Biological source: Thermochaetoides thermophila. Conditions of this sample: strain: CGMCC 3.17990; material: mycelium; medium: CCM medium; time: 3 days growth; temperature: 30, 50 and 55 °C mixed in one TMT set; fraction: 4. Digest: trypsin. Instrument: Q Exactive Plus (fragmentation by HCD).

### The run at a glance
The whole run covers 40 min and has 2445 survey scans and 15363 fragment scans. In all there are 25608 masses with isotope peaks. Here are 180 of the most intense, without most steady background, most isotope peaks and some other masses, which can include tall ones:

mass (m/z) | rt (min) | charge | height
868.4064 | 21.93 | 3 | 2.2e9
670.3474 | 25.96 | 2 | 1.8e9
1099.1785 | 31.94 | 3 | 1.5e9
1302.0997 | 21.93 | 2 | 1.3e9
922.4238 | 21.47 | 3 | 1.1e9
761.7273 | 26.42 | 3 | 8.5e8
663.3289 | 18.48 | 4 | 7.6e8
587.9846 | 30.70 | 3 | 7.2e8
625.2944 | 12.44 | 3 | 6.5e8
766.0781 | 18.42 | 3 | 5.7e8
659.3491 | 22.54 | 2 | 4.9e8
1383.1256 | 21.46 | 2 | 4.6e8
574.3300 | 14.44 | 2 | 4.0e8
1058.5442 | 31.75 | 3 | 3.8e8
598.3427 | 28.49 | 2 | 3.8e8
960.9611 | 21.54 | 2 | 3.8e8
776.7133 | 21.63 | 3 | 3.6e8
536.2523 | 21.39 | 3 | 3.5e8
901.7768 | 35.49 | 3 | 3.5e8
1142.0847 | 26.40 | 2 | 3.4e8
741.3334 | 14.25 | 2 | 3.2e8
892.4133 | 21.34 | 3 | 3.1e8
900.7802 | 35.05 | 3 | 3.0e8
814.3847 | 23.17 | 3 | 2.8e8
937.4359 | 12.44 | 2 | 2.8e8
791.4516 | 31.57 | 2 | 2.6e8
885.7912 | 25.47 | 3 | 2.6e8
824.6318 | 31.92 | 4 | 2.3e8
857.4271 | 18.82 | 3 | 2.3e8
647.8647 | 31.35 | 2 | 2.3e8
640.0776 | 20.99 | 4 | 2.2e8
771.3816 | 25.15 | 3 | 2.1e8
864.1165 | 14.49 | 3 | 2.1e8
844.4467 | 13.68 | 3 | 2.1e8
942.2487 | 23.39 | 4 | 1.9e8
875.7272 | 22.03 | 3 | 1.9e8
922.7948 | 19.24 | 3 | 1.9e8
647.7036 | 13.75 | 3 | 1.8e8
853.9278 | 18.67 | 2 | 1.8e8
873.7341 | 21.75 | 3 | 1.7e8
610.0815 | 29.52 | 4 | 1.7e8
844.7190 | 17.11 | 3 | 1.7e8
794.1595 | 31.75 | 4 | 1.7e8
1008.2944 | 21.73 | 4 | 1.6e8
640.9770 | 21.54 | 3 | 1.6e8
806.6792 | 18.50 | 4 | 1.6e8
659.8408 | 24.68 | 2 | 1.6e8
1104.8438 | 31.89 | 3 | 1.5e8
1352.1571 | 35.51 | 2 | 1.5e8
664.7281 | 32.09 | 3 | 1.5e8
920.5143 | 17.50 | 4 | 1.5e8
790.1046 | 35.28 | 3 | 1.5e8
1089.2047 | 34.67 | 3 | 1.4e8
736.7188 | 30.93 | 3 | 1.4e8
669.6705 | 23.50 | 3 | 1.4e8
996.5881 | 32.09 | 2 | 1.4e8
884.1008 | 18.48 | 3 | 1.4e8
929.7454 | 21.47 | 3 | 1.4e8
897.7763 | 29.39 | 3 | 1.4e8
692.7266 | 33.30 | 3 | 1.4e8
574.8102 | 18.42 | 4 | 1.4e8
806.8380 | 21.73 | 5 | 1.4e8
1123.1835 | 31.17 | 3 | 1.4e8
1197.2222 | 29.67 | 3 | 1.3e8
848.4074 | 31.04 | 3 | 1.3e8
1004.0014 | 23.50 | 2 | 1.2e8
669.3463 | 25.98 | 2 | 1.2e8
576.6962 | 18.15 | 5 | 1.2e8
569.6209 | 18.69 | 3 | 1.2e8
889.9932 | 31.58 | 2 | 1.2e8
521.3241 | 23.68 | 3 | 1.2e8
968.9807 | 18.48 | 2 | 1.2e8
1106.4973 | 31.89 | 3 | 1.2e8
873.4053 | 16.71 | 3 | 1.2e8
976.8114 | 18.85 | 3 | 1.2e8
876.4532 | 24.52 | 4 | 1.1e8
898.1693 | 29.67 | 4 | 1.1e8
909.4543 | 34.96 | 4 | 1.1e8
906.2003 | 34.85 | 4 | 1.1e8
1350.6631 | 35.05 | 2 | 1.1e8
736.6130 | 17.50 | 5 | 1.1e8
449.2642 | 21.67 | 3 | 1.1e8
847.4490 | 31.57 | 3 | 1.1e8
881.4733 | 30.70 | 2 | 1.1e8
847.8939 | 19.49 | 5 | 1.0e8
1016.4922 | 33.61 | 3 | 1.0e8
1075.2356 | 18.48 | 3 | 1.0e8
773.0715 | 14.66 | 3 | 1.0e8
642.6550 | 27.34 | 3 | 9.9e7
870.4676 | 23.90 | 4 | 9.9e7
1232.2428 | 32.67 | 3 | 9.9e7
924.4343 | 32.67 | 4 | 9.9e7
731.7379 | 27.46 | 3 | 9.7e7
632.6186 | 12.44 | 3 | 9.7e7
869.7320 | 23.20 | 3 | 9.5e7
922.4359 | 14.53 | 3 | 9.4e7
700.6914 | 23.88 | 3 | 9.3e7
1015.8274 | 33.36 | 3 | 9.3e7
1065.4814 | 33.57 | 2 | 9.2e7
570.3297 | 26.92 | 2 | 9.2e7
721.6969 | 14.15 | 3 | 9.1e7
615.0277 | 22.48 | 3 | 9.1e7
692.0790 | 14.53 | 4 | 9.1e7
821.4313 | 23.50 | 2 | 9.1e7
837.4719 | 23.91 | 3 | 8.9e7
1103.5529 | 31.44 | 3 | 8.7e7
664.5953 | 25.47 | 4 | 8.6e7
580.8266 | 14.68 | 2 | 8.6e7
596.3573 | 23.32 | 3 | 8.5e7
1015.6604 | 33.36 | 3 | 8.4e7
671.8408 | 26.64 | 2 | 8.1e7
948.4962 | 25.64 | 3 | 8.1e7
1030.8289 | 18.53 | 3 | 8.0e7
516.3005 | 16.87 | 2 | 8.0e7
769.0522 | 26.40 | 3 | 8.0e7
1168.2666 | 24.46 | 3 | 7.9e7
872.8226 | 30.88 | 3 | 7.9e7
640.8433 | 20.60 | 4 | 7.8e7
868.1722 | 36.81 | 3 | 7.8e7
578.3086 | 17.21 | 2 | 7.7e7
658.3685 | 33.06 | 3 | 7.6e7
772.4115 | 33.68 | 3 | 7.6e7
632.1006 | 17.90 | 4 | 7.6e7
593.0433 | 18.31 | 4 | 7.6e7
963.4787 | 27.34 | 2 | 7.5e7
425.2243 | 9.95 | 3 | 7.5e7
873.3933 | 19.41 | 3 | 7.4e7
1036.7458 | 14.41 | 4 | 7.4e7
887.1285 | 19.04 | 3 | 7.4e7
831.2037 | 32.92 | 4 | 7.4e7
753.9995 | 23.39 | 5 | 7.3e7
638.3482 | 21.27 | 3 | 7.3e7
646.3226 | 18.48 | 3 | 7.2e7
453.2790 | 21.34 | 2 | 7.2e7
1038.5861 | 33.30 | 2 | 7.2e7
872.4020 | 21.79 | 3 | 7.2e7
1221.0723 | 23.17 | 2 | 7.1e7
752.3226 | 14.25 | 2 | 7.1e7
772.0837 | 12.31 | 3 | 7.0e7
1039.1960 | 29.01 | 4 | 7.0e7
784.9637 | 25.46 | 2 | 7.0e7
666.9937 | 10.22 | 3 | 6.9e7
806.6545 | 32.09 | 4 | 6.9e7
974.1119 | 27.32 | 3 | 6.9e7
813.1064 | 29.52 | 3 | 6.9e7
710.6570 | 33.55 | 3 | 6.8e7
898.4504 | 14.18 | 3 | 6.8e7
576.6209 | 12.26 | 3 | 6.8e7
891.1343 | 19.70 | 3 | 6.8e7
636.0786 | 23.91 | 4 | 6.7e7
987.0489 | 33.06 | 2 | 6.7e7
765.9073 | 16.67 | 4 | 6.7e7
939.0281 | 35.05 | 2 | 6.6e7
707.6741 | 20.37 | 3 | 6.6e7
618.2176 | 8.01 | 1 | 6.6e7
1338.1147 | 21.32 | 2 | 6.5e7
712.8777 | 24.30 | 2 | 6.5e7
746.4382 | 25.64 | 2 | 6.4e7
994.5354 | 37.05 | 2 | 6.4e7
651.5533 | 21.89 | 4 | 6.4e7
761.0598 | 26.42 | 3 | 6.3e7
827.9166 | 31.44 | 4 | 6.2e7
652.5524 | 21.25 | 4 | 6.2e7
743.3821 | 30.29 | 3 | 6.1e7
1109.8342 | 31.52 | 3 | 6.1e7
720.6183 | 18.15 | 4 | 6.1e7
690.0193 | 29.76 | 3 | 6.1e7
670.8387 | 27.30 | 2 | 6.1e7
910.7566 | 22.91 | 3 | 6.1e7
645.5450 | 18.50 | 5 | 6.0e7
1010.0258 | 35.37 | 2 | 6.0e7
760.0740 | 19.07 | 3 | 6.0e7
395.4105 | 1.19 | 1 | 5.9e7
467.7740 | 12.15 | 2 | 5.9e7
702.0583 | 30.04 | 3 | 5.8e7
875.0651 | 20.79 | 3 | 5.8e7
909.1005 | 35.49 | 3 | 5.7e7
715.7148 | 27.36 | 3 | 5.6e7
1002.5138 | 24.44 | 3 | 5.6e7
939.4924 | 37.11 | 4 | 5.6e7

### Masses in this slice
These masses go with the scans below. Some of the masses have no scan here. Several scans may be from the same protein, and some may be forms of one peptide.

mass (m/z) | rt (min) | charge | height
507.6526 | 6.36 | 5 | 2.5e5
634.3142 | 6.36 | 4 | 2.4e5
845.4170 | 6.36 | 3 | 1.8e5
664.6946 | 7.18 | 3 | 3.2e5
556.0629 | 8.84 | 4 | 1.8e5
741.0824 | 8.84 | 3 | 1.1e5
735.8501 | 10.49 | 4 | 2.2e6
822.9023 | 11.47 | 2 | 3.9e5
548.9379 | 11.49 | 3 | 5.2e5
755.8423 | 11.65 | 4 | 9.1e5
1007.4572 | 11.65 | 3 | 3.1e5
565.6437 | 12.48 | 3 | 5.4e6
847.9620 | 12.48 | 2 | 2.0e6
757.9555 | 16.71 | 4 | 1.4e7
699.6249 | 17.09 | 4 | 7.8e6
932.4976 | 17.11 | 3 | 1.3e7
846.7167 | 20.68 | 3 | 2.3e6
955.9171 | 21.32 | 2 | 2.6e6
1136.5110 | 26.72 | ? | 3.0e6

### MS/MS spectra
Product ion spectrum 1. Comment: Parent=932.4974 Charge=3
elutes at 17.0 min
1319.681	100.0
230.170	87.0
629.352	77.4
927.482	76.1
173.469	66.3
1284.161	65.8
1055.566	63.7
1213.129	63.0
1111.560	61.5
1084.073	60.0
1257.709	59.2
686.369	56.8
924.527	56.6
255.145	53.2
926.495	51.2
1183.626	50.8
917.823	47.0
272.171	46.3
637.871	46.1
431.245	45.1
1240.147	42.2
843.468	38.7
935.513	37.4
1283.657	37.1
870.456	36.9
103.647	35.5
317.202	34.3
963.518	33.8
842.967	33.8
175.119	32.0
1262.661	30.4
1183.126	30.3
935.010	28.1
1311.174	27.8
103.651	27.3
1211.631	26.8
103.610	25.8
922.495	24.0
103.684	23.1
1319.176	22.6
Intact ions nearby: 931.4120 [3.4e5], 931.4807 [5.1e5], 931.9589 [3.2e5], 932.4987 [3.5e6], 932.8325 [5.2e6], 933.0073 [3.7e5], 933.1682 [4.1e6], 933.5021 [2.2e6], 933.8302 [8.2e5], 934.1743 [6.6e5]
Peptide matches:
* [+229.1629]-SGGPTGPSGPSPQGQPPRPTQVGAVPR: 99%
From: Putative cell fusion protein (CTHT_0014600, G0S1S1, Chaetomium thermophilum)
Annotated peaks:
1319.681	100.0 "unknown"
230.170	87.0 "intact tag"
629.352	77.4 "b(5)"
927.482	76.1 "b(9)"
173.469	66.3 "unknown"
1284.161	65.8 "unknown"
1055.566	63.7 "y(21)^2"
1213.129	63.0 "b(24)^2"
1111.560	61.5 "b(11)"
1084.073	60.0 "y(22)^2"
1257.709	59.2 "y(12)-17"
686.369	56.8 "b(6)"
924.527	56.6 "y(9)"
255.145	53.2 "y(2)-17"
926.495	51.2 "precursor-18^3"
1183.626	50.8 "y(24)^2 13C"
917.823	47.0 "unknown"
272.171	46.3 "y(2)"
637.871	46.1 "y(12)^2"
431.245	45.1 "b(3)"
1240.147	42.2 "y(26)^2"
843.468	38.7 "y(16)^2 13C"
935.513	37.4 "y(18)^2 13C"
1283.657	37.1 "unknown"
870.456	36.9 "b(8)"
103.647	35.5 "unknown"
317.202	34.3 "b(1)"
963.518	33.8 "y(19)^2"
842.967	33.8 "y(16)^2"
175.119	32.0 "y(1)"
1262.661	30.4 "b(25)^2"
1183.126	30.3 "y(24)^2"
935.010	28.1 "y(18)^2"
1311.174	27.8 "unknown"
103.651	27.3 "unknown"
1211.631	26.8 "y(25)^2"
103.610	25.8 "unknown"
922.495	24.0 "unknown"
103.684	23.1 "unknown"
1319.176	22.6 "unknown"

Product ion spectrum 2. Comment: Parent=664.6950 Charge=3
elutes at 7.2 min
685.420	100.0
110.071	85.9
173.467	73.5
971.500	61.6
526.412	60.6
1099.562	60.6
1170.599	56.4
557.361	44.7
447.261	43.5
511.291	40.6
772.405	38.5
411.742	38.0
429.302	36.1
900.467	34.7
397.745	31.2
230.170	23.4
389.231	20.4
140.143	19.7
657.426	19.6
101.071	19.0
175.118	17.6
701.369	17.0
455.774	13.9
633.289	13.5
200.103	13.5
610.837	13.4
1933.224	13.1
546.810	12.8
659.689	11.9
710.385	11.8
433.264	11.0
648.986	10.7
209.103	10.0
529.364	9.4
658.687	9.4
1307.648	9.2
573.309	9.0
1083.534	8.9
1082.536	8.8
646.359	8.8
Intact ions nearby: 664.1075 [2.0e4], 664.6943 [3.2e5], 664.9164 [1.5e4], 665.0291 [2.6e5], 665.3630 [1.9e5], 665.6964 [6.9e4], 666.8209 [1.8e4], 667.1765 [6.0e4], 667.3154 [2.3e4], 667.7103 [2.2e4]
Peptide matches:
* K[+229.1629]AQQHAQAQAQAQAQR: 75%
* [+229.1629]-KAQQHAQAQAQAQAQR: 20%
Too few site-determining ions to place the modification firmly.
From: Putative GATA zinc finger protein (CTHT_0039030, G0S3V6, Chaetomium thermophilum)
Annotated peaks under the best match:
685.420	100.0 "b(4)"
110.071	85.9 "Imm-H"
173.467	73.5 "unknown"
971.500	61.6 "y(9)"
526.412	60.6 "unknown"
1099.562	60.6 "y(10)"
1170.599	56.4 "y(11)"
557.361	44.7 "b(3)"
447.261	43.5 "b(6)^2"
511.291	40.6 "b(7)^2"
772.405	38.5 "y(7)"
411.742	38.0 "b(5)^2"
429.302	36.1 "b(2)"
900.467	34.7 "y(8)"
397.745	31.2 "unknown"
230.170	23.4 "intact tag"
389.231	20.4 "unknown"
140.143	19.7 "unknown"
657.426	19.6 "a(4)"
101.071	19.0 "Imm-Q"
175.118	17.6 "y(1)"
701.369	17.0 "y(6)"
455.774	13.9 "unknown"
633.289	13.5 "unknown"
200.103	13.5 "internal-AQ"
610.837	13.4 "b(9)^2"
1933.224	13.1 "unknown"
546.810	12.8 "b(8)^2"
659.689	11.9 "unknown"
710.385	11.8 "b(11)^2"
433.264	11.0 "unknown"
648.986	10.7 "unknown"
209.103	10.0 "internal-HA"
529.364	9.4 "a(3)"
658.687	9.4 "precursor-18^3"
1307.648	9.2 "y(12)"
573.309	9.0 "y(5)"
1083.534	8.9 "y(10)-17 13C"
1082.536	8.8 "y(10)-17"
646.359	8.8 "b(10)^2"

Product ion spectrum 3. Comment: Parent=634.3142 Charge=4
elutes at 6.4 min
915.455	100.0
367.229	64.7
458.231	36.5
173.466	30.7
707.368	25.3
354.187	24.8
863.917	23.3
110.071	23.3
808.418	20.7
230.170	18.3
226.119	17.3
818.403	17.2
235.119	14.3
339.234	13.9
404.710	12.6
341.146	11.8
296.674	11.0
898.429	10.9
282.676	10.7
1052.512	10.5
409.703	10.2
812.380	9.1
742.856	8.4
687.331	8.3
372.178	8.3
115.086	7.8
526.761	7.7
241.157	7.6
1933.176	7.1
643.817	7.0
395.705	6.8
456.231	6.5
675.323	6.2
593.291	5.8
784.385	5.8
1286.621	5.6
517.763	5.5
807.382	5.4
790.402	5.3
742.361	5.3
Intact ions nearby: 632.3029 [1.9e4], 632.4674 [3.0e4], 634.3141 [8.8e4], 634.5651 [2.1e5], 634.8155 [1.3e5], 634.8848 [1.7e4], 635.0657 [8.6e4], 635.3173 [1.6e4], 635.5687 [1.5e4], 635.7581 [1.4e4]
Peptide matches:
* [+229.1629]-HPQDTPQQSPHHPPQHHGSR: 99%
From: C2H2-type domain-containing protein (CTHT_0003500, G0RZM6, Chaetomium thermophilum)
Annotated peaks:
915.455	100.0 "y(8)"
367.229	64.7 "b(1)"
458.231	36.5 "y(8)^2"
173.466	30.7 "unknown"
707.368	25.3 "b(4)"
354.187	24.8 "b(4)^2"
863.917	23.3 "y(15)^2"
110.071	23.3 "Imm-H"
808.418	20.7 "b(5)"
230.170	18.3 "intact tag"
226.119	17.3 "internal-PQ"
818.403	17.2 "y(7)"
235.119	14.3 "internal-PH"
339.234	13.9 "a(1)"
404.710	12.6 "b(5)^2"
341.146	11.8 "internal-PQD"
296.674	11.0 "b(3)^2"
898.429	10.9 "y(8)-17"
282.676	10.7 "unknown"
1052.512	10.5 "y(9)"
409.703	10.2 "y(7)^2"
812.380	9.1 "unknown"
742.856	8.4 "y(13)-18^2 13C"
687.331	8.3 "y(12)^2"
372.178	8.3 "internal-PHH"
115.086	7.8 "unknown"
526.761	7.7 "y(9)^2"
241.157	7.6 "unknown"
1933.176	7.1 "unknown"
643.817	7.0 "y(11)^2"
395.705	6.8 "b(5)-18^2"
456.231	6.5 "y(4)"
675.323	6.2 "internal-PQQSPH"
593.291	5.8 "y(5)"
784.385	5.8 "unknown"
1286.621	5.6 "y(11)"
517.763	5.5 "unknown"
807.382	5.4 "unknown"
790.402	5.3 "b(5)-18"
742.361	5.3 "y(13)-18^2"

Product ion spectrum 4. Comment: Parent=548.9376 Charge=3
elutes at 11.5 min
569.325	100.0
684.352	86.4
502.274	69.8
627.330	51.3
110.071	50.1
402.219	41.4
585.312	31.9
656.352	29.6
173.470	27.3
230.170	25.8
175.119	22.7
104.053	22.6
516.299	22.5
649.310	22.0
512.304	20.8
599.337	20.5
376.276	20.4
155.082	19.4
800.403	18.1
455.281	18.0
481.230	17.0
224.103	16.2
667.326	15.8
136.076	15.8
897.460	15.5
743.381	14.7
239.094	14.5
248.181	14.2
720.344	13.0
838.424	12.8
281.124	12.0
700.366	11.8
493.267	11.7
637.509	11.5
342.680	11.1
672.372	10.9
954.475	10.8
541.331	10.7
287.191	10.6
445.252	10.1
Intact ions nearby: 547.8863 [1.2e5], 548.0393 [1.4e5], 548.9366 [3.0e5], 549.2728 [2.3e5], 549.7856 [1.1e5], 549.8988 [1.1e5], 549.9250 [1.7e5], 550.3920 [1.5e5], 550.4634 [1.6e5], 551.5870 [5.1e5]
Peptide matches:
* [+229.1629]-DGPQGPGSAM[+15.9949]GGAAAR: 98%
From: Putative cell fusion protein (CTHT_0014600, G0S1S1, Chaetomium thermophilum)
Annotated peaks:
569.325	100.0 "unknown"
684.352	86.4 "b(5)"
502.274	69.8 "y(6)"
627.330	51.3 "b(4)"
110.071	50.1 "unknown"
402.219	41.4 "b(2)"
585.312	31.9 "y(7)-64"
656.352	29.6 "a(5)"
173.470	27.3 "unknown"
230.170	25.8 "intact tag"
175.119	22.7 "y(1)"
104.053	22.6 "Imm-M"
516.299	22.5 "unknown"
649.310	22.0 "y(7)"
512.304	20.8 "unknown"
599.337	20.5 "a(4)"
376.276	20.4 "unknown"
155.082	19.4 "unknown"
800.403	18.1 "y(10)-64"
455.281	18.0 "unknown"
481.230	17.0 "y(11)^2"
224.103	16.2 "unknown"
667.326	15.8 "b(5)-17"
136.076	15.8 "unknown"
897.460	15.5 "y(11)-64"
743.381	14.7 "y(9)-64"
239.094	14.5 "unknown"
248.181	14.2 "unknown"
720.344	13.0 "y(8)"
838.424	12.8 "b(7)"
281.124	12.0 "unknown"
700.366	11.8 "unknown"
493.267	11.7 "unknown"
637.509	11.5 "unknown"
342.680	11.1 "unknown"
672.372	10.9 "unknown"
954.475	10.8 "y(12)-64"
541.331	10.7 "unknown"
287.191	10.6 "unknown"
445.252	10.1 "y(5)"

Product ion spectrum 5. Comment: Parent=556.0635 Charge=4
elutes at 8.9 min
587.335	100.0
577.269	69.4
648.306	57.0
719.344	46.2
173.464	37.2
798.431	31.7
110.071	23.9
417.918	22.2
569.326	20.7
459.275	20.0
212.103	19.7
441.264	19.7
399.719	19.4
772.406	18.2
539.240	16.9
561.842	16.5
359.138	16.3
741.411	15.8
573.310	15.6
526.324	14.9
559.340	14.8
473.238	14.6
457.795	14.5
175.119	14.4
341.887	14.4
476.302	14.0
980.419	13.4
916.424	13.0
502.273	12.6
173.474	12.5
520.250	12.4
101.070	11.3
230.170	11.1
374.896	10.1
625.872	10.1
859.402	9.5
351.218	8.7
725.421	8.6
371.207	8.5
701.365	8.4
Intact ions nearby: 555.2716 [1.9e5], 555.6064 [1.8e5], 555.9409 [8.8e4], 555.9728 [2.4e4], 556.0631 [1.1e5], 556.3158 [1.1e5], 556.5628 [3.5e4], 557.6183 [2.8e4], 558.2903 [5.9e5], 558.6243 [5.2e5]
Peptide matches:
* [+229.1629]-K[+229.1629]AQQHAQAQAQAQAQR: 99%
From: Putative GATA zinc finger protein (CTHT_0039030, G0S3V6, Chaetomium thermophilum)
Annotated peaks:
587.335	100.0 "unknown"
577.269	69.4 "unknown"
648.306	57.0 "unknown"
719.344	46.2 "unknown"
173.464	37.2 "unknown"
798.431	31.7 "unknown"
110.071	23.9 "Imm-H"
417.918	22.2 "unknown"
569.326	20.7 "unknown"
459.275	20.0 "unknown"
212.103	19.7 "unknown"
441.264	19.7 "b(8)^3"
399.719	19.4 "unknown"
772.406	18.2 "y(7)"
539.240	16.9 "unknown"
561.842	16.5 "b(6)^2"
359.138	16.3 "unknown"
741.411	15.8 "unknown"
573.310	15.6 "y(5)"
526.324	14.9 "b(5)^2"
559.340	14.8 "unknown"
473.238	14.6 "unknown"
457.795	14.5 "b(4)^2"
175.119	14.4 "y(1)"
341.887	14.4 "unknown"
476.302	14.0 "unknown"
980.419	13.4 "unknown"
916.424	13.0 "unknown"
502.273	12.6 "y(4)"
173.474	12.5 "unknown"
520.250	12.4 "unknown"
101.070	11.3 "Imm-Q"
230.170	11.1 "intact tag"
374.896	10.1 "b(6)^3"
625.872	10.1 "b(7)^2"
859.402	9.5 "unknown"
351.218	8.7 "b(5)^3"
725.421	8.6 "b(9)^2"
371.207	8.5 "unknown"
701.365	8.4 "y(6)"

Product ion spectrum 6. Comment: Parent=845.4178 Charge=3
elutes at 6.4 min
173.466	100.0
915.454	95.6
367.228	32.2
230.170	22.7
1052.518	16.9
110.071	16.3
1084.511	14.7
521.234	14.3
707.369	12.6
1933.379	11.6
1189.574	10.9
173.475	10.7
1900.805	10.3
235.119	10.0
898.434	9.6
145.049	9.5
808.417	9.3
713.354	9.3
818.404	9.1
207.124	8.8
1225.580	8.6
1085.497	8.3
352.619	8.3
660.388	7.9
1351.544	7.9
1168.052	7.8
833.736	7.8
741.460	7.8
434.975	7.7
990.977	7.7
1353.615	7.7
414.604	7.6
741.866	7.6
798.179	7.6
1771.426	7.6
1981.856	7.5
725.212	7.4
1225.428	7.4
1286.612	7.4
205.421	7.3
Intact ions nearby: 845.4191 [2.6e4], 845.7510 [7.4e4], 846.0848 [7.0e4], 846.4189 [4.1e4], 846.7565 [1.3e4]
Same neutral mass as scan 3, in a different charge state and at about the same time. The peaks in common include scan 3's b(1), b(4), b(5), y(7), y(8), y(9) and y(11).
Peptide matches:
* [+229.1629]-HPQDTPQQSPHHPPQHHGSR: 90%
From: C2H2-type domain-containing protein (CTHT_0003500, G0RZM6, Chaetomium thermophilum)
Annotated peaks:
173.466	100.0 "unknown"
915.454	95.6 "y(8)"
367.228	32.2 "b(1)"
230.170	22.7 "intact tag"
1052.518	16.9 "y(9)"
110.071	16.3 "Imm-H"
1084.511	14.7 "y(19)^2"
521.234	14.3 "unknown"
707.369	12.6 "b(4)"
1933.379	11.6 "unknown"
1189.574	10.9 "y(10)"
173.475	10.7 "unknown"
1900.805	10.3 "unknown"
235.119	10.0 "internal-PH"
898.434	9.6 "y(8)-17"
145.049	9.5 "unknown"
808.417	9.3 "b(5)"
713.354	9.3 "unknown"
818.404	9.1 "y(7)"
207.124	8.8 "internal-PH-28"
1225.580	8.6 "unknown"
1085.497	8.3 "unknown"
352.619	8.3 "unknown"
660.388	7.9 "unknown"
1351.544	7.9 "unknown"
1168.052	7.8 "unknown"
833.736	7.8 "unknown"
741.460	7.8 "unknown"
434.975	7.7 "unknown"
990.977	7.7 "unknown"
1353.615	7.7 "unknown"
414.604	7.6 "unknown"
741.866	7.6 "b(11)^2"
798.179	7.6 "unknown"
1771.426	7.6 "unknown"
1981.856	7.5 "unknown"
725.212	7.4 "unknown"
1225.428	7.4 "unknown"
1286.612	7.4 "y(11)"
205.421	7.3 "unknown"

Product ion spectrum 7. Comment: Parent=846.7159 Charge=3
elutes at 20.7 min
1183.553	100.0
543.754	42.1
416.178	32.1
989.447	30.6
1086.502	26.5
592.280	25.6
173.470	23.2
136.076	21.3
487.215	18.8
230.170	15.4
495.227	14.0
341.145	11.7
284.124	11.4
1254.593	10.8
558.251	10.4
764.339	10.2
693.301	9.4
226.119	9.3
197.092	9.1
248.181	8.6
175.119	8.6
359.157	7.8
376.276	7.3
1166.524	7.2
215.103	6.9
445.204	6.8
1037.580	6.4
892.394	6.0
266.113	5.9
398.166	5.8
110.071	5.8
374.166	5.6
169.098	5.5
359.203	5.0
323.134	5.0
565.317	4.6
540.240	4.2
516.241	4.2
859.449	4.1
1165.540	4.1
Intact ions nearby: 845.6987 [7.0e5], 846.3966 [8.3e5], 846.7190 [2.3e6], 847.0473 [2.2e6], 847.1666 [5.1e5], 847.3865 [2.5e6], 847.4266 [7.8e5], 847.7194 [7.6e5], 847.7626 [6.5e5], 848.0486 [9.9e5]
Peptide matches:
* [+42.0106]-ATSGGAAASYYNQAPPPQASC[+57.0215]SPSR: 99%
From: Protein PNS1 (CTHT_0024960, G0S5P1, Chaetomium thermophilum)
Annotated peaks:
1183.553	100.0 "y(11)"
543.754	42.1 "y(10)^2"
416.178	32.1 "b(5)"
989.447	30.6 "y(9)"
1086.502	26.5 "y(10)"
592.280	25.6 "y(11)^2"
173.470	23.2 "unknown"
136.076	21.3 "Imm-Y"
487.215	18.8 "b(6)"
230.170	15.4 "unknown"
495.227	14.0 "y(9)^2"
341.145	11.7 "b(4)-18"
284.124	11.4 "b(3)-18"
1254.593	10.8 "y(12)"
558.251	10.4 "b(7)"
764.339	10.2 "y(7)"
693.301	9.4 "y(6)"
226.119	9.3 "internal-PQ"
197.092	9.1 "b(2)-18"
248.181	8.6 "unknown"
175.119	8.6 "y(1)"
359.157	7.8 "b(4)"
376.276	7.3 "unknown"
1166.524	7.2 "y(11)-17"
215.103	6.9 "b(2)"
445.204	6.8 "unknown"
1037.580	6.4 "unknown"
892.394	6.0 "y(8)"
266.113	5.9 "unknown"
398.166	5.8 "b(5)-18"
110.071	5.8 "unknown"
374.166	5.6 "unknown"
169.098	5.5 "internal-AP"
359.203	5.0 "y(3)"
323.134	5.0 "unknown"
565.317	4.6 "unknown"
540.240	4.2 "b(7)-18"
516.241	4.2 "unknown"
859.449	4.1 "unknown"
1165.540	4.1 "y(11)-18"

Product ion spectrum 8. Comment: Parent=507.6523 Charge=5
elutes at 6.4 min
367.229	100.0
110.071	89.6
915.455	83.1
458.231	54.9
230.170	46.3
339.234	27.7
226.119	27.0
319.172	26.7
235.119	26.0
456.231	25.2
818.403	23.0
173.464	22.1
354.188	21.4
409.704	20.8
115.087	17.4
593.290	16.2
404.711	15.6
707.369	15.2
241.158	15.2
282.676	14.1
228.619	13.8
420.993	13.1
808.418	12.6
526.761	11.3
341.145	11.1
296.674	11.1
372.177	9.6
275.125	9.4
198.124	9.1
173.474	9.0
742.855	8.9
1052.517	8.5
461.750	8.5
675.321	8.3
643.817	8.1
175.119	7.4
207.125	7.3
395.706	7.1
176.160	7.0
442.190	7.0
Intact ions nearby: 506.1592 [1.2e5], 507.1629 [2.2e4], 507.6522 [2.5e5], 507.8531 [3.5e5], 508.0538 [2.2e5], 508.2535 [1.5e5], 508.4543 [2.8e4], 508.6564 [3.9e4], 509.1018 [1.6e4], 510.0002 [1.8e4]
Same neutral mass as scan 3, in a different charge state and at about the same time. Recurring here: scan 3's y(5), y(7), y(7)^2, y(8), y(8)^2, y(9), y(9)^2 and y(11)^2.
Peptide matches:
* [+229.1629]-HPQDTPQQSPHHPPQHHGSR: 99%
From: C2H2-type domain-containing protein (CTHT_0003500, G0RZM6, Chaetomium thermophilum)
Annotated peaks:
367.229	100.0 "b(1)"
110.071	89.6 "Imm-H"
915.455	83.1 "y(8)"
458.231	54.9 "y(8)^2"
230.170	46.3 "intact tag"
339.234	27.7 "a(1)"
226.119	27.0 "internal-PQ"
319.172	26.7 "y(3)"
235.119	26.0 "internal-PH"
456.231	25.2 "y(4)"
818.403	23.0 "y(7)"
173.464	22.1 "unknown"
354.188	21.4 "b(4)^2"
409.704	20.8 "y(7)^2"
115.087	17.4 "unknown"
593.290	16.2 "y(5)"
404.711	15.6 "b(5)^2"
707.369	15.2 "b(4)"
241.158	15.2 "unknown"
282.676	14.1 "unknown"
228.619	13.8 "y(4)^2"
420.993	13.1 "unknown"
808.418	12.6 "b(5)"
526.761	11.3 "y(9)^2"
341.145	11.1 "internal-PQD"
296.674	11.1 "b(3)^2"
372.177	9.6 "internal-PHH"
275.125	9.4 "internal-HH"
198.124	9.1 "internal-PQ-28"
173.474	9.0 "unknown"
742.855	8.9 "y(13)-17^2"
1052.517	8.5 "y(9)"
461.750	8.5 "unknown"
675.321	8.3 "internal-PQQSPH"
643.817	8.1 "y(11)^2"
175.119	7.4 "y(1)"
207.125	7.3 "internal-PH-28"
395.706	7.1 "b(5)-18^2"
176.160	7.0 "unknown"
442.190	7.0 "internal-PQDT"

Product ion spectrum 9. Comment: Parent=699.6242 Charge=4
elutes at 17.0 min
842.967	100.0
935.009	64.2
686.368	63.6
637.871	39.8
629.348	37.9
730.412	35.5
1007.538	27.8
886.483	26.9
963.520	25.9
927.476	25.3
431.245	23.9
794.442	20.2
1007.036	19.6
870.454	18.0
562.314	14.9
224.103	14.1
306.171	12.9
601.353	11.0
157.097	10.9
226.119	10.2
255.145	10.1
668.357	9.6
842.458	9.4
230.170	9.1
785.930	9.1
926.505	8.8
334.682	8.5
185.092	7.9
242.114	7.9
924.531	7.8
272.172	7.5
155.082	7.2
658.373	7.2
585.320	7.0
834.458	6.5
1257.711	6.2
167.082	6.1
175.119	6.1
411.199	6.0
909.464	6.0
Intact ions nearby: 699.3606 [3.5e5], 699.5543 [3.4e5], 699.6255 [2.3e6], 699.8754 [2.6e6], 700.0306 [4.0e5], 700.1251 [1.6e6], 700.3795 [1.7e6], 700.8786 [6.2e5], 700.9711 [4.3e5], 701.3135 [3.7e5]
The same neutral mass as scan 1, in a different charge state and at about the same time. Recurring here: that scan's b(9), y(1), y(2), y(9), y(12)^2, y(16)^2, y(18)^2 and y(19)^2.
Peptide matches:
* [+229.1629]-SGGPTGPSGPSPQGQPPRPTQVGAVPR: 99%
From: Putative cell fusion protein (CTHT_0014600, G0S1S1, Chaetomium thermophilum)
Annotated peaks:
842.967	100.0 "y(16)^2"
935.009	64.2 "y(18)^2"
686.368	63.6 "b(6)"
637.871	39.8 "y(12)^2"
629.348	37.9 "b(5)"
730.412	35.5 "y(14)^2"
1007.538	27.8 "y(20)^2 13C"
886.483	26.9 "y(17)^2"
963.520	25.9 "y(19)^2"
927.476	25.3 "b(9)"
431.245	23.9 "b(3)"
794.442	20.2 "y(15)^2"
1007.036	19.6 "y(20)^2"
870.454	18.0 "b(8)"
562.314	14.9 "y(16)^3"
224.103	14.1 "internal-GPS-18"
306.171	12.9 "unknown"
601.353	11.0 "a(5)"
157.097	10.9 "internal-VG"
226.119	10.2 "internal-PQ"
255.145	10.1 "y(2)-17"
668.357	9.6 "b(6)-18"
842.458	9.4 "a(8)"
230.170	9.1 "intact tag"
785.930	9.1 "y(15)-17^2"
926.505	8.8 "y(18)-17^2"
334.682	8.5 "unknown"
185.092	7.9 "internal-PS"
242.114	7.9 "internal-GPS"
924.531	7.8 "y(9)"
272.172	7.5 "y(2)"
155.082	7.2 "internal-GP"
658.373	7.2 "a(6)"
585.320	7.0 "unknown"
834.458	6.5 "y(16)-17^2"
1257.711	6.2 "y(12)-17"
167.082	6.1 "internal-PS-18"
175.119	6.1 "y(1)"
411.199	6.0 "internal-PQGQ"
909.464	6.0 "b(9)-18"

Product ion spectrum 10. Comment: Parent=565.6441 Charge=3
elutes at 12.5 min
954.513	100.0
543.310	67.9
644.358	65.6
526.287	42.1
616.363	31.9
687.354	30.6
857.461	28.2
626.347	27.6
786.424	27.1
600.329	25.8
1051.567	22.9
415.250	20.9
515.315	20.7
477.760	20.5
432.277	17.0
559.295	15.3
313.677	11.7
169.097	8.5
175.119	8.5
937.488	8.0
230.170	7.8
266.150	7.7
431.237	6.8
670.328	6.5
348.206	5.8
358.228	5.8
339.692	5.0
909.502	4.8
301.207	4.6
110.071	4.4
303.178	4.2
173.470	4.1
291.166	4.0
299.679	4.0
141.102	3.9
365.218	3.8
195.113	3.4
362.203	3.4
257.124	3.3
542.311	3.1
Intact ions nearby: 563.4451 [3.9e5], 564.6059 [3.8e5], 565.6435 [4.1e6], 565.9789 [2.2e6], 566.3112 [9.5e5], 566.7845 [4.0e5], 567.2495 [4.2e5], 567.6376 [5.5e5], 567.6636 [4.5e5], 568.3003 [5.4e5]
Peptide matches:
* [+229.1629]-AGGQTPPAVQQQQR: 99%
From: Uncharacterized protein (CTHT_0025950, G0S695, Chaetomium thermophilum)
Annotated peaks:
954.513	100.0 "y(8)"
543.310	67.9 "b(4)"
644.358	65.6 "b(5)"
526.287	42.1 "y(9)^2"
616.363	31.9 "a(5)"
687.354	30.6 "y(5)"
857.461	28.2 "y(7)"
626.347	27.6 "b(5)-18"
786.424	27.1 "y(6)"
600.329	25.8 "unknown"
1051.567	22.9 "y(9)"
415.250	20.9 "b(3)"
515.315	20.7 "a(4)"
477.760	20.5 "y(8)^2"
432.277	17.0 "unknown"
559.295	15.3 "y(4)"
313.677	11.7 "unknown"
169.097	8.5 "internal-PA"
175.119	8.5 "y(1)"
937.488	8.0 "y(8)-17"
230.170	7.8 "intact tag"
266.150	7.7 "internal-PPA"
431.237	6.8 "y(3)"
670.328	6.5 "y(5)-17"
348.206	5.8 "unknown"
358.228	5.8 "b(2)"
339.692	5.0 "unknown"
909.502	4.8 "b(8)"
301.207	4.6 "b(1)"
110.071	4.4 "unknown"
303.178	4.2 "y(2)"
173.470	4.1 "unknown"
291.166	4.0 "unknown"
299.679	4.0 "unknown"
141.102	3.9 "internal-PA-28"
365.218	3.8 "internal-PPAV"
195.113	3.4 "internal-PP"
362.203	3.4 "unknown"
257.124	3.3 "internal-QQ"
542.311	3.1 "unknown"

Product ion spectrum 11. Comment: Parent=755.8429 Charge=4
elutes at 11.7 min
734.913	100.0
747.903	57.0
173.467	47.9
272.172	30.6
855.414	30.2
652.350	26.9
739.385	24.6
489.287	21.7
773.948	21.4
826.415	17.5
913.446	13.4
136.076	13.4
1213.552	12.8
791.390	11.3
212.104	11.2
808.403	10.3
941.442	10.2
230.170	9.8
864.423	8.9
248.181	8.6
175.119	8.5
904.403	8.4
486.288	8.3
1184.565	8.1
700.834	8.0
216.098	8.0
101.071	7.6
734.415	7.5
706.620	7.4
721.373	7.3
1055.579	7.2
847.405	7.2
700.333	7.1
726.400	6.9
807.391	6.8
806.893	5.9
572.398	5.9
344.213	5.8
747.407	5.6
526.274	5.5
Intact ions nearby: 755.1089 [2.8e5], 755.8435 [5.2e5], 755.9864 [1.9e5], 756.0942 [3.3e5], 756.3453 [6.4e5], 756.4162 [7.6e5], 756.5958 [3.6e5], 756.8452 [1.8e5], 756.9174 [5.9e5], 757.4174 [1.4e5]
Peptide matches:
* [+229.1629]-TGTYSSSQGDPNVSQHQQHQGQS[+79.9663]PR: 95%
From: Putative WD repeat protein (CTHT_0047760, G0SAT9, Chaetomium thermophilum)
Annotated peaks:
734.913	100.0 "unknown"
747.903	57.0 "unknown"
173.467	47.9 "unknown"
272.172	30.6 "y(2)"
855.414	30.2 "y(15)-98^2"
652.350	26.9 "b(4)"
739.385	24.6 "b(5)"
489.287	21.7 "b(3)"
773.948	21.4 "unknown"
826.415	17.5 "b(6)"
913.446	13.4 "b(7)"
136.076	13.4 "Imm-Y"
1213.552	12.8 "b(10)"
791.390	11.3 "y(7)-98"
212.104	11.2 "internal-PN"
808.403	10.3 "b(6)-18"
941.442	10.2 "y(17)-98^2"
230.170	9.8 "intact tag"
864.423	8.9 "unknown"
248.181	8.6 "unknown"
175.119	8.5 "y(1)"
904.403	8.4 "y(15)^2"
486.288	8.3 "unknown"
1184.565	8.1 "y(10)-98"
700.834	8.0 "y(12)-98^2 13C"
216.098	8.0 "internal-SQ"
101.071	7.6 "Imm-Q"
734.415	7.5 "unknown"
706.620	7.4 "unknown"
721.373	7.3 "b(5)-18"
1055.579	7.2 "unknown"
847.405	7.2 "unknown"
700.333	7.1 "y(12)-98^2"
726.400	6.9 "unknown"
807.391	6.8 "y(14)-98^2 13C"
806.893	5.9 "y(14)-98^2"
572.398	5.9 "unknown"
344.213	5.8 "unknown"
747.407	5.6 "unknown"
526.274	5.5 "y(5)-98"

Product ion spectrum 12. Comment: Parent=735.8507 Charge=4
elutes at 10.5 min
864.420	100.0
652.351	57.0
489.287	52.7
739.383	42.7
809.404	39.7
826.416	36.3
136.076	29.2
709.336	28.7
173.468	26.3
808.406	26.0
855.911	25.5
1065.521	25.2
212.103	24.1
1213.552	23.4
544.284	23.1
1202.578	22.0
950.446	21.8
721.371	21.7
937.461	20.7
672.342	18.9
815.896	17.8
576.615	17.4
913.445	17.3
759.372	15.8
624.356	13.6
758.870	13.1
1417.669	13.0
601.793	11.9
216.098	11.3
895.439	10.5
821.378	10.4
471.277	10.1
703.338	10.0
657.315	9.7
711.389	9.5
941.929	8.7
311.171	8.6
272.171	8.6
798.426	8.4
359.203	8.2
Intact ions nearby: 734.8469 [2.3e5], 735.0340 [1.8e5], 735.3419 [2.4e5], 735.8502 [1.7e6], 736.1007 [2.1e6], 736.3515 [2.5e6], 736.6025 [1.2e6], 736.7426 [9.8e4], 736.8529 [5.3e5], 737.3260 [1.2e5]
Against scan 11, this peptide measures about 79.97 Da lighter. Recurring here: that scan's b(3), b(4), b(5), b(6), b(7), b(10) and y(2). Moved by the same mass, divided by the ion's charge: scan 11's y(15)^2 to 864.420.
Peptide matches:
* [+229.1629]-TGTYSSSQGDPNVSQHQQHQGQSPR: 99%
From: Putative WD repeat protein (CTHT_0047760, G0SAT9, Chaetomium thermophilum)
Annotated peaks:
864.420	100.0 "y(15)^2"
652.351	57.0 "b(4)"
489.287	52.7 "b(3)"
739.383	42.7 "b(5)"
809.404	39.7 "y(7)"
826.416	36.3 "b(6)"
136.076	29.2 "Imm-Y"
709.336	28.7 "y(12)^2"
173.468	26.3 "unknown"
808.406	26.0 "b(6)-18"
855.911	25.5 "y(15)-17^2"
1065.521	25.2 "y(9)"
212.103	24.1 "internal-PN"
1213.552	23.4 "b(10)"
544.284	23.1 "y(5)"
1202.578	22.0 "y(10)"
950.446	21.8 "y(17)^2"
721.371	21.7 "b(5)-18"
937.461	20.7 "y(8)"
672.342	18.9 "y(6)"
815.896	17.8 "y(14)^2"
576.615	17.4 "y(15)^3"
913.445	17.3 "b(7)"
759.372	15.8 "y(13)^2 13C"
624.356	13.6 "a(4)"
758.870	13.1 "y(13)^2"
1417.669	13.0 "y(12)"
601.793	11.9 "y(10)^2"
216.098	11.3 "internal-SQ"
895.439	10.5 "b(7)-18"
821.378	10.4 "unknown"
471.277	10.1 "b(3)-18"
703.338	10.0 "unknown"
657.315	9.7 "y(11)-17^2"
711.389	9.5 "a(5)"
941.929	8.7 "y(17)-17^2"
311.171	8.6 "internal-PNV"
272.171	8.6 "y(2)"
798.426	8.4 "a(6)"
359.203	8.2 "y(3)"

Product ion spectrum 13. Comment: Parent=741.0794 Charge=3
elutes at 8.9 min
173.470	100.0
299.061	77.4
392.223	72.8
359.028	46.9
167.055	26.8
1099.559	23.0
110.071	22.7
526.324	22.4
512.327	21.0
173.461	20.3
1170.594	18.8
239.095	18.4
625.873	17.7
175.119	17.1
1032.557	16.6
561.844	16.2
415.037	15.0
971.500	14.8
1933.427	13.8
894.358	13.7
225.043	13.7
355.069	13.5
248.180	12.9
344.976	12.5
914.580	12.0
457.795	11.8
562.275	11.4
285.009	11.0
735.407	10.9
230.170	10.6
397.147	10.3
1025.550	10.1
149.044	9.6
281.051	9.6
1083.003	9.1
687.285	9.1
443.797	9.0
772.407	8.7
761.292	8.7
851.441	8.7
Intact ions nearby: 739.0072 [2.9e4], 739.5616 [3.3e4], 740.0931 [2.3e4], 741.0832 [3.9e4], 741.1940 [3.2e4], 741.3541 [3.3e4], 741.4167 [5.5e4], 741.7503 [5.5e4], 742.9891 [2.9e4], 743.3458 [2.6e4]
The same neutral mass as scan 5, at another charge and at about the same time. Recurring here: scan 5's b(4)^2, b(5)^2, b(6)^2, b(7)^2, y(1) and y(7).
Peptide matches:
* [+229.1629]-K[+229.1629]AQQHAQAQAQAQAQR: 90%
From: Putative GATA zinc finger protein (CTHT_0039030, G0S3V6, Chaetomium thermophilum)
Annotated peaks:
173.470	100.0 "unknown"
299.061	77.4 "unknown"
392.223	72.8 "unknown"
359.028	46.9 "unknown"
167.055	26.8 "unknown"
1099.559	23.0 "y(10)"
110.071	22.7 "Imm-H"
526.324	22.4 "b(5)^2"
512.327	21.0 "unknown"
173.461	20.3 "unknown"
1170.594	18.8 "y(11)"
239.095	18.4 "unknown"
625.873	17.7 "b(7)^2"
175.119	17.1 "y(1)"
1032.557	16.6 "unknown"
561.844	16.2 "b(6)^2"
415.037	15.0 "unknown"
971.500	14.8 "y(9)"
1933.427	13.8 "unknown"
894.358	13.7 "unknown"
225.043	13.7 "unknown"
355.069	13.5 "unknown"
248.180	12.9 "unknown"
344.976	12.5 "unknown"
914.580	12.0 "b(4)"
457.795	11.8 "b(4)^2"
562.275	11.4 "unknown"
285.009	11.0 "unknown"
735.407	10.9 "precursor-17^3"
230.170	10.6 "intact tag"
397.147	10.3 "unknown"
1025.550	10.1 "unknown"
149.044	9.6 "unknown"
281.051	9.6 "unknown"
1083.003	9.1 "unknown"
687.285	9.1 "unknown"
443.797	9.0 "unknown"
772.407	8.7 "y(7)"
761.292	8.7 "unknown"
851.441	8.7 "unknown"

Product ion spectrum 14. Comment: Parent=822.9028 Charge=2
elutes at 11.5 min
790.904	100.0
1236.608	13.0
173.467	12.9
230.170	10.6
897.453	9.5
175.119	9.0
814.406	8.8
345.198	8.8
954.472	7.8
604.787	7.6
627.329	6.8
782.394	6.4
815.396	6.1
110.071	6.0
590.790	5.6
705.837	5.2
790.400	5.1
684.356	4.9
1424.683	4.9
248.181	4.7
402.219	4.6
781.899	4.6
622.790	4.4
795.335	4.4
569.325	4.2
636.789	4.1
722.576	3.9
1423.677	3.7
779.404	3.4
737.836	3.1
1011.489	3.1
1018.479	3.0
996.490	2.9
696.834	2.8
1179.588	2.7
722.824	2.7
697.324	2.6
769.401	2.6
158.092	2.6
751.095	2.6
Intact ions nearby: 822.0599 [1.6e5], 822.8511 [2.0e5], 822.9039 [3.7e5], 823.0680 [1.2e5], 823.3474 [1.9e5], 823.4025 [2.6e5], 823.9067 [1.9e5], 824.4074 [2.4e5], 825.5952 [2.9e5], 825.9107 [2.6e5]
The same neutral mass as scan 4, at another charge and at about the same time. Shared peaks include that scan's b(2), b(4), b(5) and y(1).
Peptide matches:
* [+229.1629]-DGPQGPGSAM[+15.9949]GGAAAR: 90%
From: Putative cell fusion protein (CTHT_0014600, G0S1S1, Chaetomium thermophilum)
Annotated peaks:
790.904	100.0 "precursor-64^2"
1236.608	13.0 "y(15)-64"
173.467	12.9 "unknown"
230.170	10.6 "intact tag"
897.453	9.5 "y(11)-64"
175.119	9.0 "y(1)"
814.406	8.8 "unknown"
345.198	8.8 "b(1)"
954.472	7.8 "y(12)-64"
604.787	7.6 "unknown"
627.329	6.8 "b(4)"
782.394	6.4 "unknown"
815.396	6.1 "unknown"
110.071	6.0 "unknown"
590.790	5.6 "unknown"
705.837	5.2 "unknown"
790.400	5.1 "unknown"
684.356	4.9 "b(5)"
1424.683	4.9 "unknown"
248.181	4.7 "unknown"
402.219	4.6 "b(2)"
781.899	4.6 "unknown"
622.790	4.4 "unknown"
795.335	4.4 "unknown"
569.325	4.2 "unknown"
636.789	4.1 "unknown"
722.576	3.9 "unknown"
1423.677	3.7 "unknown"
779.404	3.4 "unknown"
737.836	3.1 "unknown"
1011.489	3.1 "unknown"
1018.479	3.0 "y(12)"
996.490	2.9 "b(9)"
696.834	2.8 "unknown"
1179.588	2.7 "y(14)-64"
722.824	2.7 "unknown"
697.324	2.6 "unknown"
769.401	2.6 "unknown"
158.092	2.6 "y(1)-17"
751.095	2.6 "unknown"

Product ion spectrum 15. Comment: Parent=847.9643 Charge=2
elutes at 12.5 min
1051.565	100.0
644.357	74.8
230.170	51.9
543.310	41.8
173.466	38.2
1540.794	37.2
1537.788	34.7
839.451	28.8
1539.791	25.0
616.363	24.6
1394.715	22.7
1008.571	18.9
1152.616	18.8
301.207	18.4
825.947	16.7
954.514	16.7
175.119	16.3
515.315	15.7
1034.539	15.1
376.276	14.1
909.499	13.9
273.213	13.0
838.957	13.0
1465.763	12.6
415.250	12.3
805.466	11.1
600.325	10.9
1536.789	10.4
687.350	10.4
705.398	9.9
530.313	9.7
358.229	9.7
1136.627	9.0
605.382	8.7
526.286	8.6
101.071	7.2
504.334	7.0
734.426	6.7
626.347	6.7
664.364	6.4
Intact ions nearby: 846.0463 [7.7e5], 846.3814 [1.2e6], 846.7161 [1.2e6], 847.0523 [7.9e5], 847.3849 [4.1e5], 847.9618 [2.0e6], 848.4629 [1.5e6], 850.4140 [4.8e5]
The same neutral mass as scan 10, in a different charge state and at about the same time. Recurring here: scan 10's b(4), b(5), b(8), y(1), y(5), y(8), y(9) and y(9)^2.
Peptide matches:
* [+229.1629]-AGGQTPPAVQQQQR: 99%
From: Uncharacterized protein (CTHT_0025950, G0S695, Chaetomium thermophilum)
Annotated peaks:
1051.565	100.0 "y(9)"
644.357	74.8 "b(5)"
230.170	51.9 "intact tag"
543.310	41.8 "b(4)"
173.466	38.2 "unknown"
1540.794	37.2 "unknown"
1537.788	34.7 "unknown"
839.451	28.8 "precursor-17^2"
1539.791	25.0 "unknown"
616.363	24.6 "a(5)"
1394.715	22.7 "y(13)"
1008.571	18.9 "b(9)"
1152.616	18.8 "y(10)"
301.207	18.4 "b(1)"
825.947	16.7 "unknown"
954.514	16.7 "y(8)"
175.119	16.3 "y(1)"
515.315	15.7 "a(4)"
1034.539	15.1 "y(9)-17"
376.276	14.1 "unknown"
909.499	13.9 "b(8)"
273.213	13.0 "a(1)"
838.957	13.0 "precursor-18^2"
1465.763	12.6 "unknown"
415.250	12.3 "b(3)"
805.466	11.1 "unknown"
600.325	10.9 "unknown"
1536.789	10.4 "unknown"
687.350	10.4 "y(5)"
705.398	9.9 "unknown"
530.313	9.7 "unknown"
358.229	9.7 "b(2)"
1136.627	9.0 "b(10)"
605.382	8.7 "unknown"
526.286	8.6 "y(9)^2"
101.071	7.2 "Imm-Q"
504.334	7.0 "unknown"
734.426	6.7 "unknown"
626.347	6.7 "b(5)-18"
664.364	6.4 "unknown"

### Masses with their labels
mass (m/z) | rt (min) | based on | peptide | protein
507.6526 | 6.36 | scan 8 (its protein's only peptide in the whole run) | [+229.1629]-HPQDTPQQSPHHPPQHHGSR | C2H2-type domain-containing protein (G0RZM6) (rests on one peptide)
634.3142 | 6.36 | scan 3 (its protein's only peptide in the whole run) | [+229.1629]-HPQDTPQQSPHHPPQHHGSR | C2H2-type domain-containing protein (G0RZM6) (rests on one peptide)
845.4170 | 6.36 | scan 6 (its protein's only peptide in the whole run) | [+229.1629]-HPQDTPQQSPHHPPQHHGSR | C2H2-type domain-containing protein (G0RZM6) (rests on one peptide)
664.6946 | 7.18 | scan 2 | K[+229.1629]AQQHAQAQAQAQAQR (site uncertain) | Putative GATA zinc finger protein (G0S3V6)
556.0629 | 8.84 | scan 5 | [+229.1629]-K[+229.1629]AQQHAQAQAQAQAQR | Putative GATA zinc finger protein (G0S3V6)
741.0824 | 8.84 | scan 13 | [+229.1629]-K[+229.1629]AQQHAQAQAQAQAQR | Putative GATA zinc finger protein (G0S3V6)
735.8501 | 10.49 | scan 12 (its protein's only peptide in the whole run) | [+229.1629]-TGTYSSSQGDPNVSQHQQHQGQSPR | Putative WD repeat protein (G0SAT9) (rests on one peptide)
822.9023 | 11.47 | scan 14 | [+229.1629]-DGPQGPGSAM[+15.9949]GGAAAR | Putative cell fusion protein (G0S1S1)
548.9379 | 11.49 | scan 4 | [+229.1629]-DGPQGPGSAM[+15.9949]GGAAAR | Putative cell fusion protein (G0S1S1)
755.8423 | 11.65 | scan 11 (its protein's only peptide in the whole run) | [+229.1629]-TGTYSSSQGDPNVSQHQQHQGQS[+79.9663]PR | Putative WD repeat protein (G0SAT9) (rests on one peptide)
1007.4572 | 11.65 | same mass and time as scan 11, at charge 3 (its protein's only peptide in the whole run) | [+229.1629]-TGTYSSSQGDPNVSQHQQHQGQS[+79.9663]PR | Putative WD repeat protein (G0SAT9) (rests on one peptide)
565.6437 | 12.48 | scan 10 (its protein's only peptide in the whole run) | [+229.1629]-AGGQTPPAVQQQQR | Uncharacterized protein (G0S695) (rests on one peptide)
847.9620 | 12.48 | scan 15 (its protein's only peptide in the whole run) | [+229.1629]-AGGQTPPAVQQQQR | Uncharacterized protein (G0S695) (rests on one peptide)
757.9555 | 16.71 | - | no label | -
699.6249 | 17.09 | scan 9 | [+229.1629]-SGGPTGPSGPSPQGQPPRPTQVGAVPR | Putative cell fusion protein (G0S1S1)
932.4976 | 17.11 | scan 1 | [+229.1629]-SGGPTGPSGPSPQGQPPRPTQVGAVPR | Putative cell fusion protein (G0S1S1)
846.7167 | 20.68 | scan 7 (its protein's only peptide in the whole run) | [+42.0106]-ATSGGAAASYYNQAPPPQASC[+57.0215]SPSR | Protein PNS1 (G0S5P1) (rests on one peptide)
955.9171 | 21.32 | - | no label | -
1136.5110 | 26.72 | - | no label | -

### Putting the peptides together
- Scans 1, 4, 9 and 14: 2 peptides of Putative cell fusion protein (CTHT_0014600, G0S1S1, Chaetomium thermophilum). These scans cover residues 19-34 and 521-547 of its 1512 residues.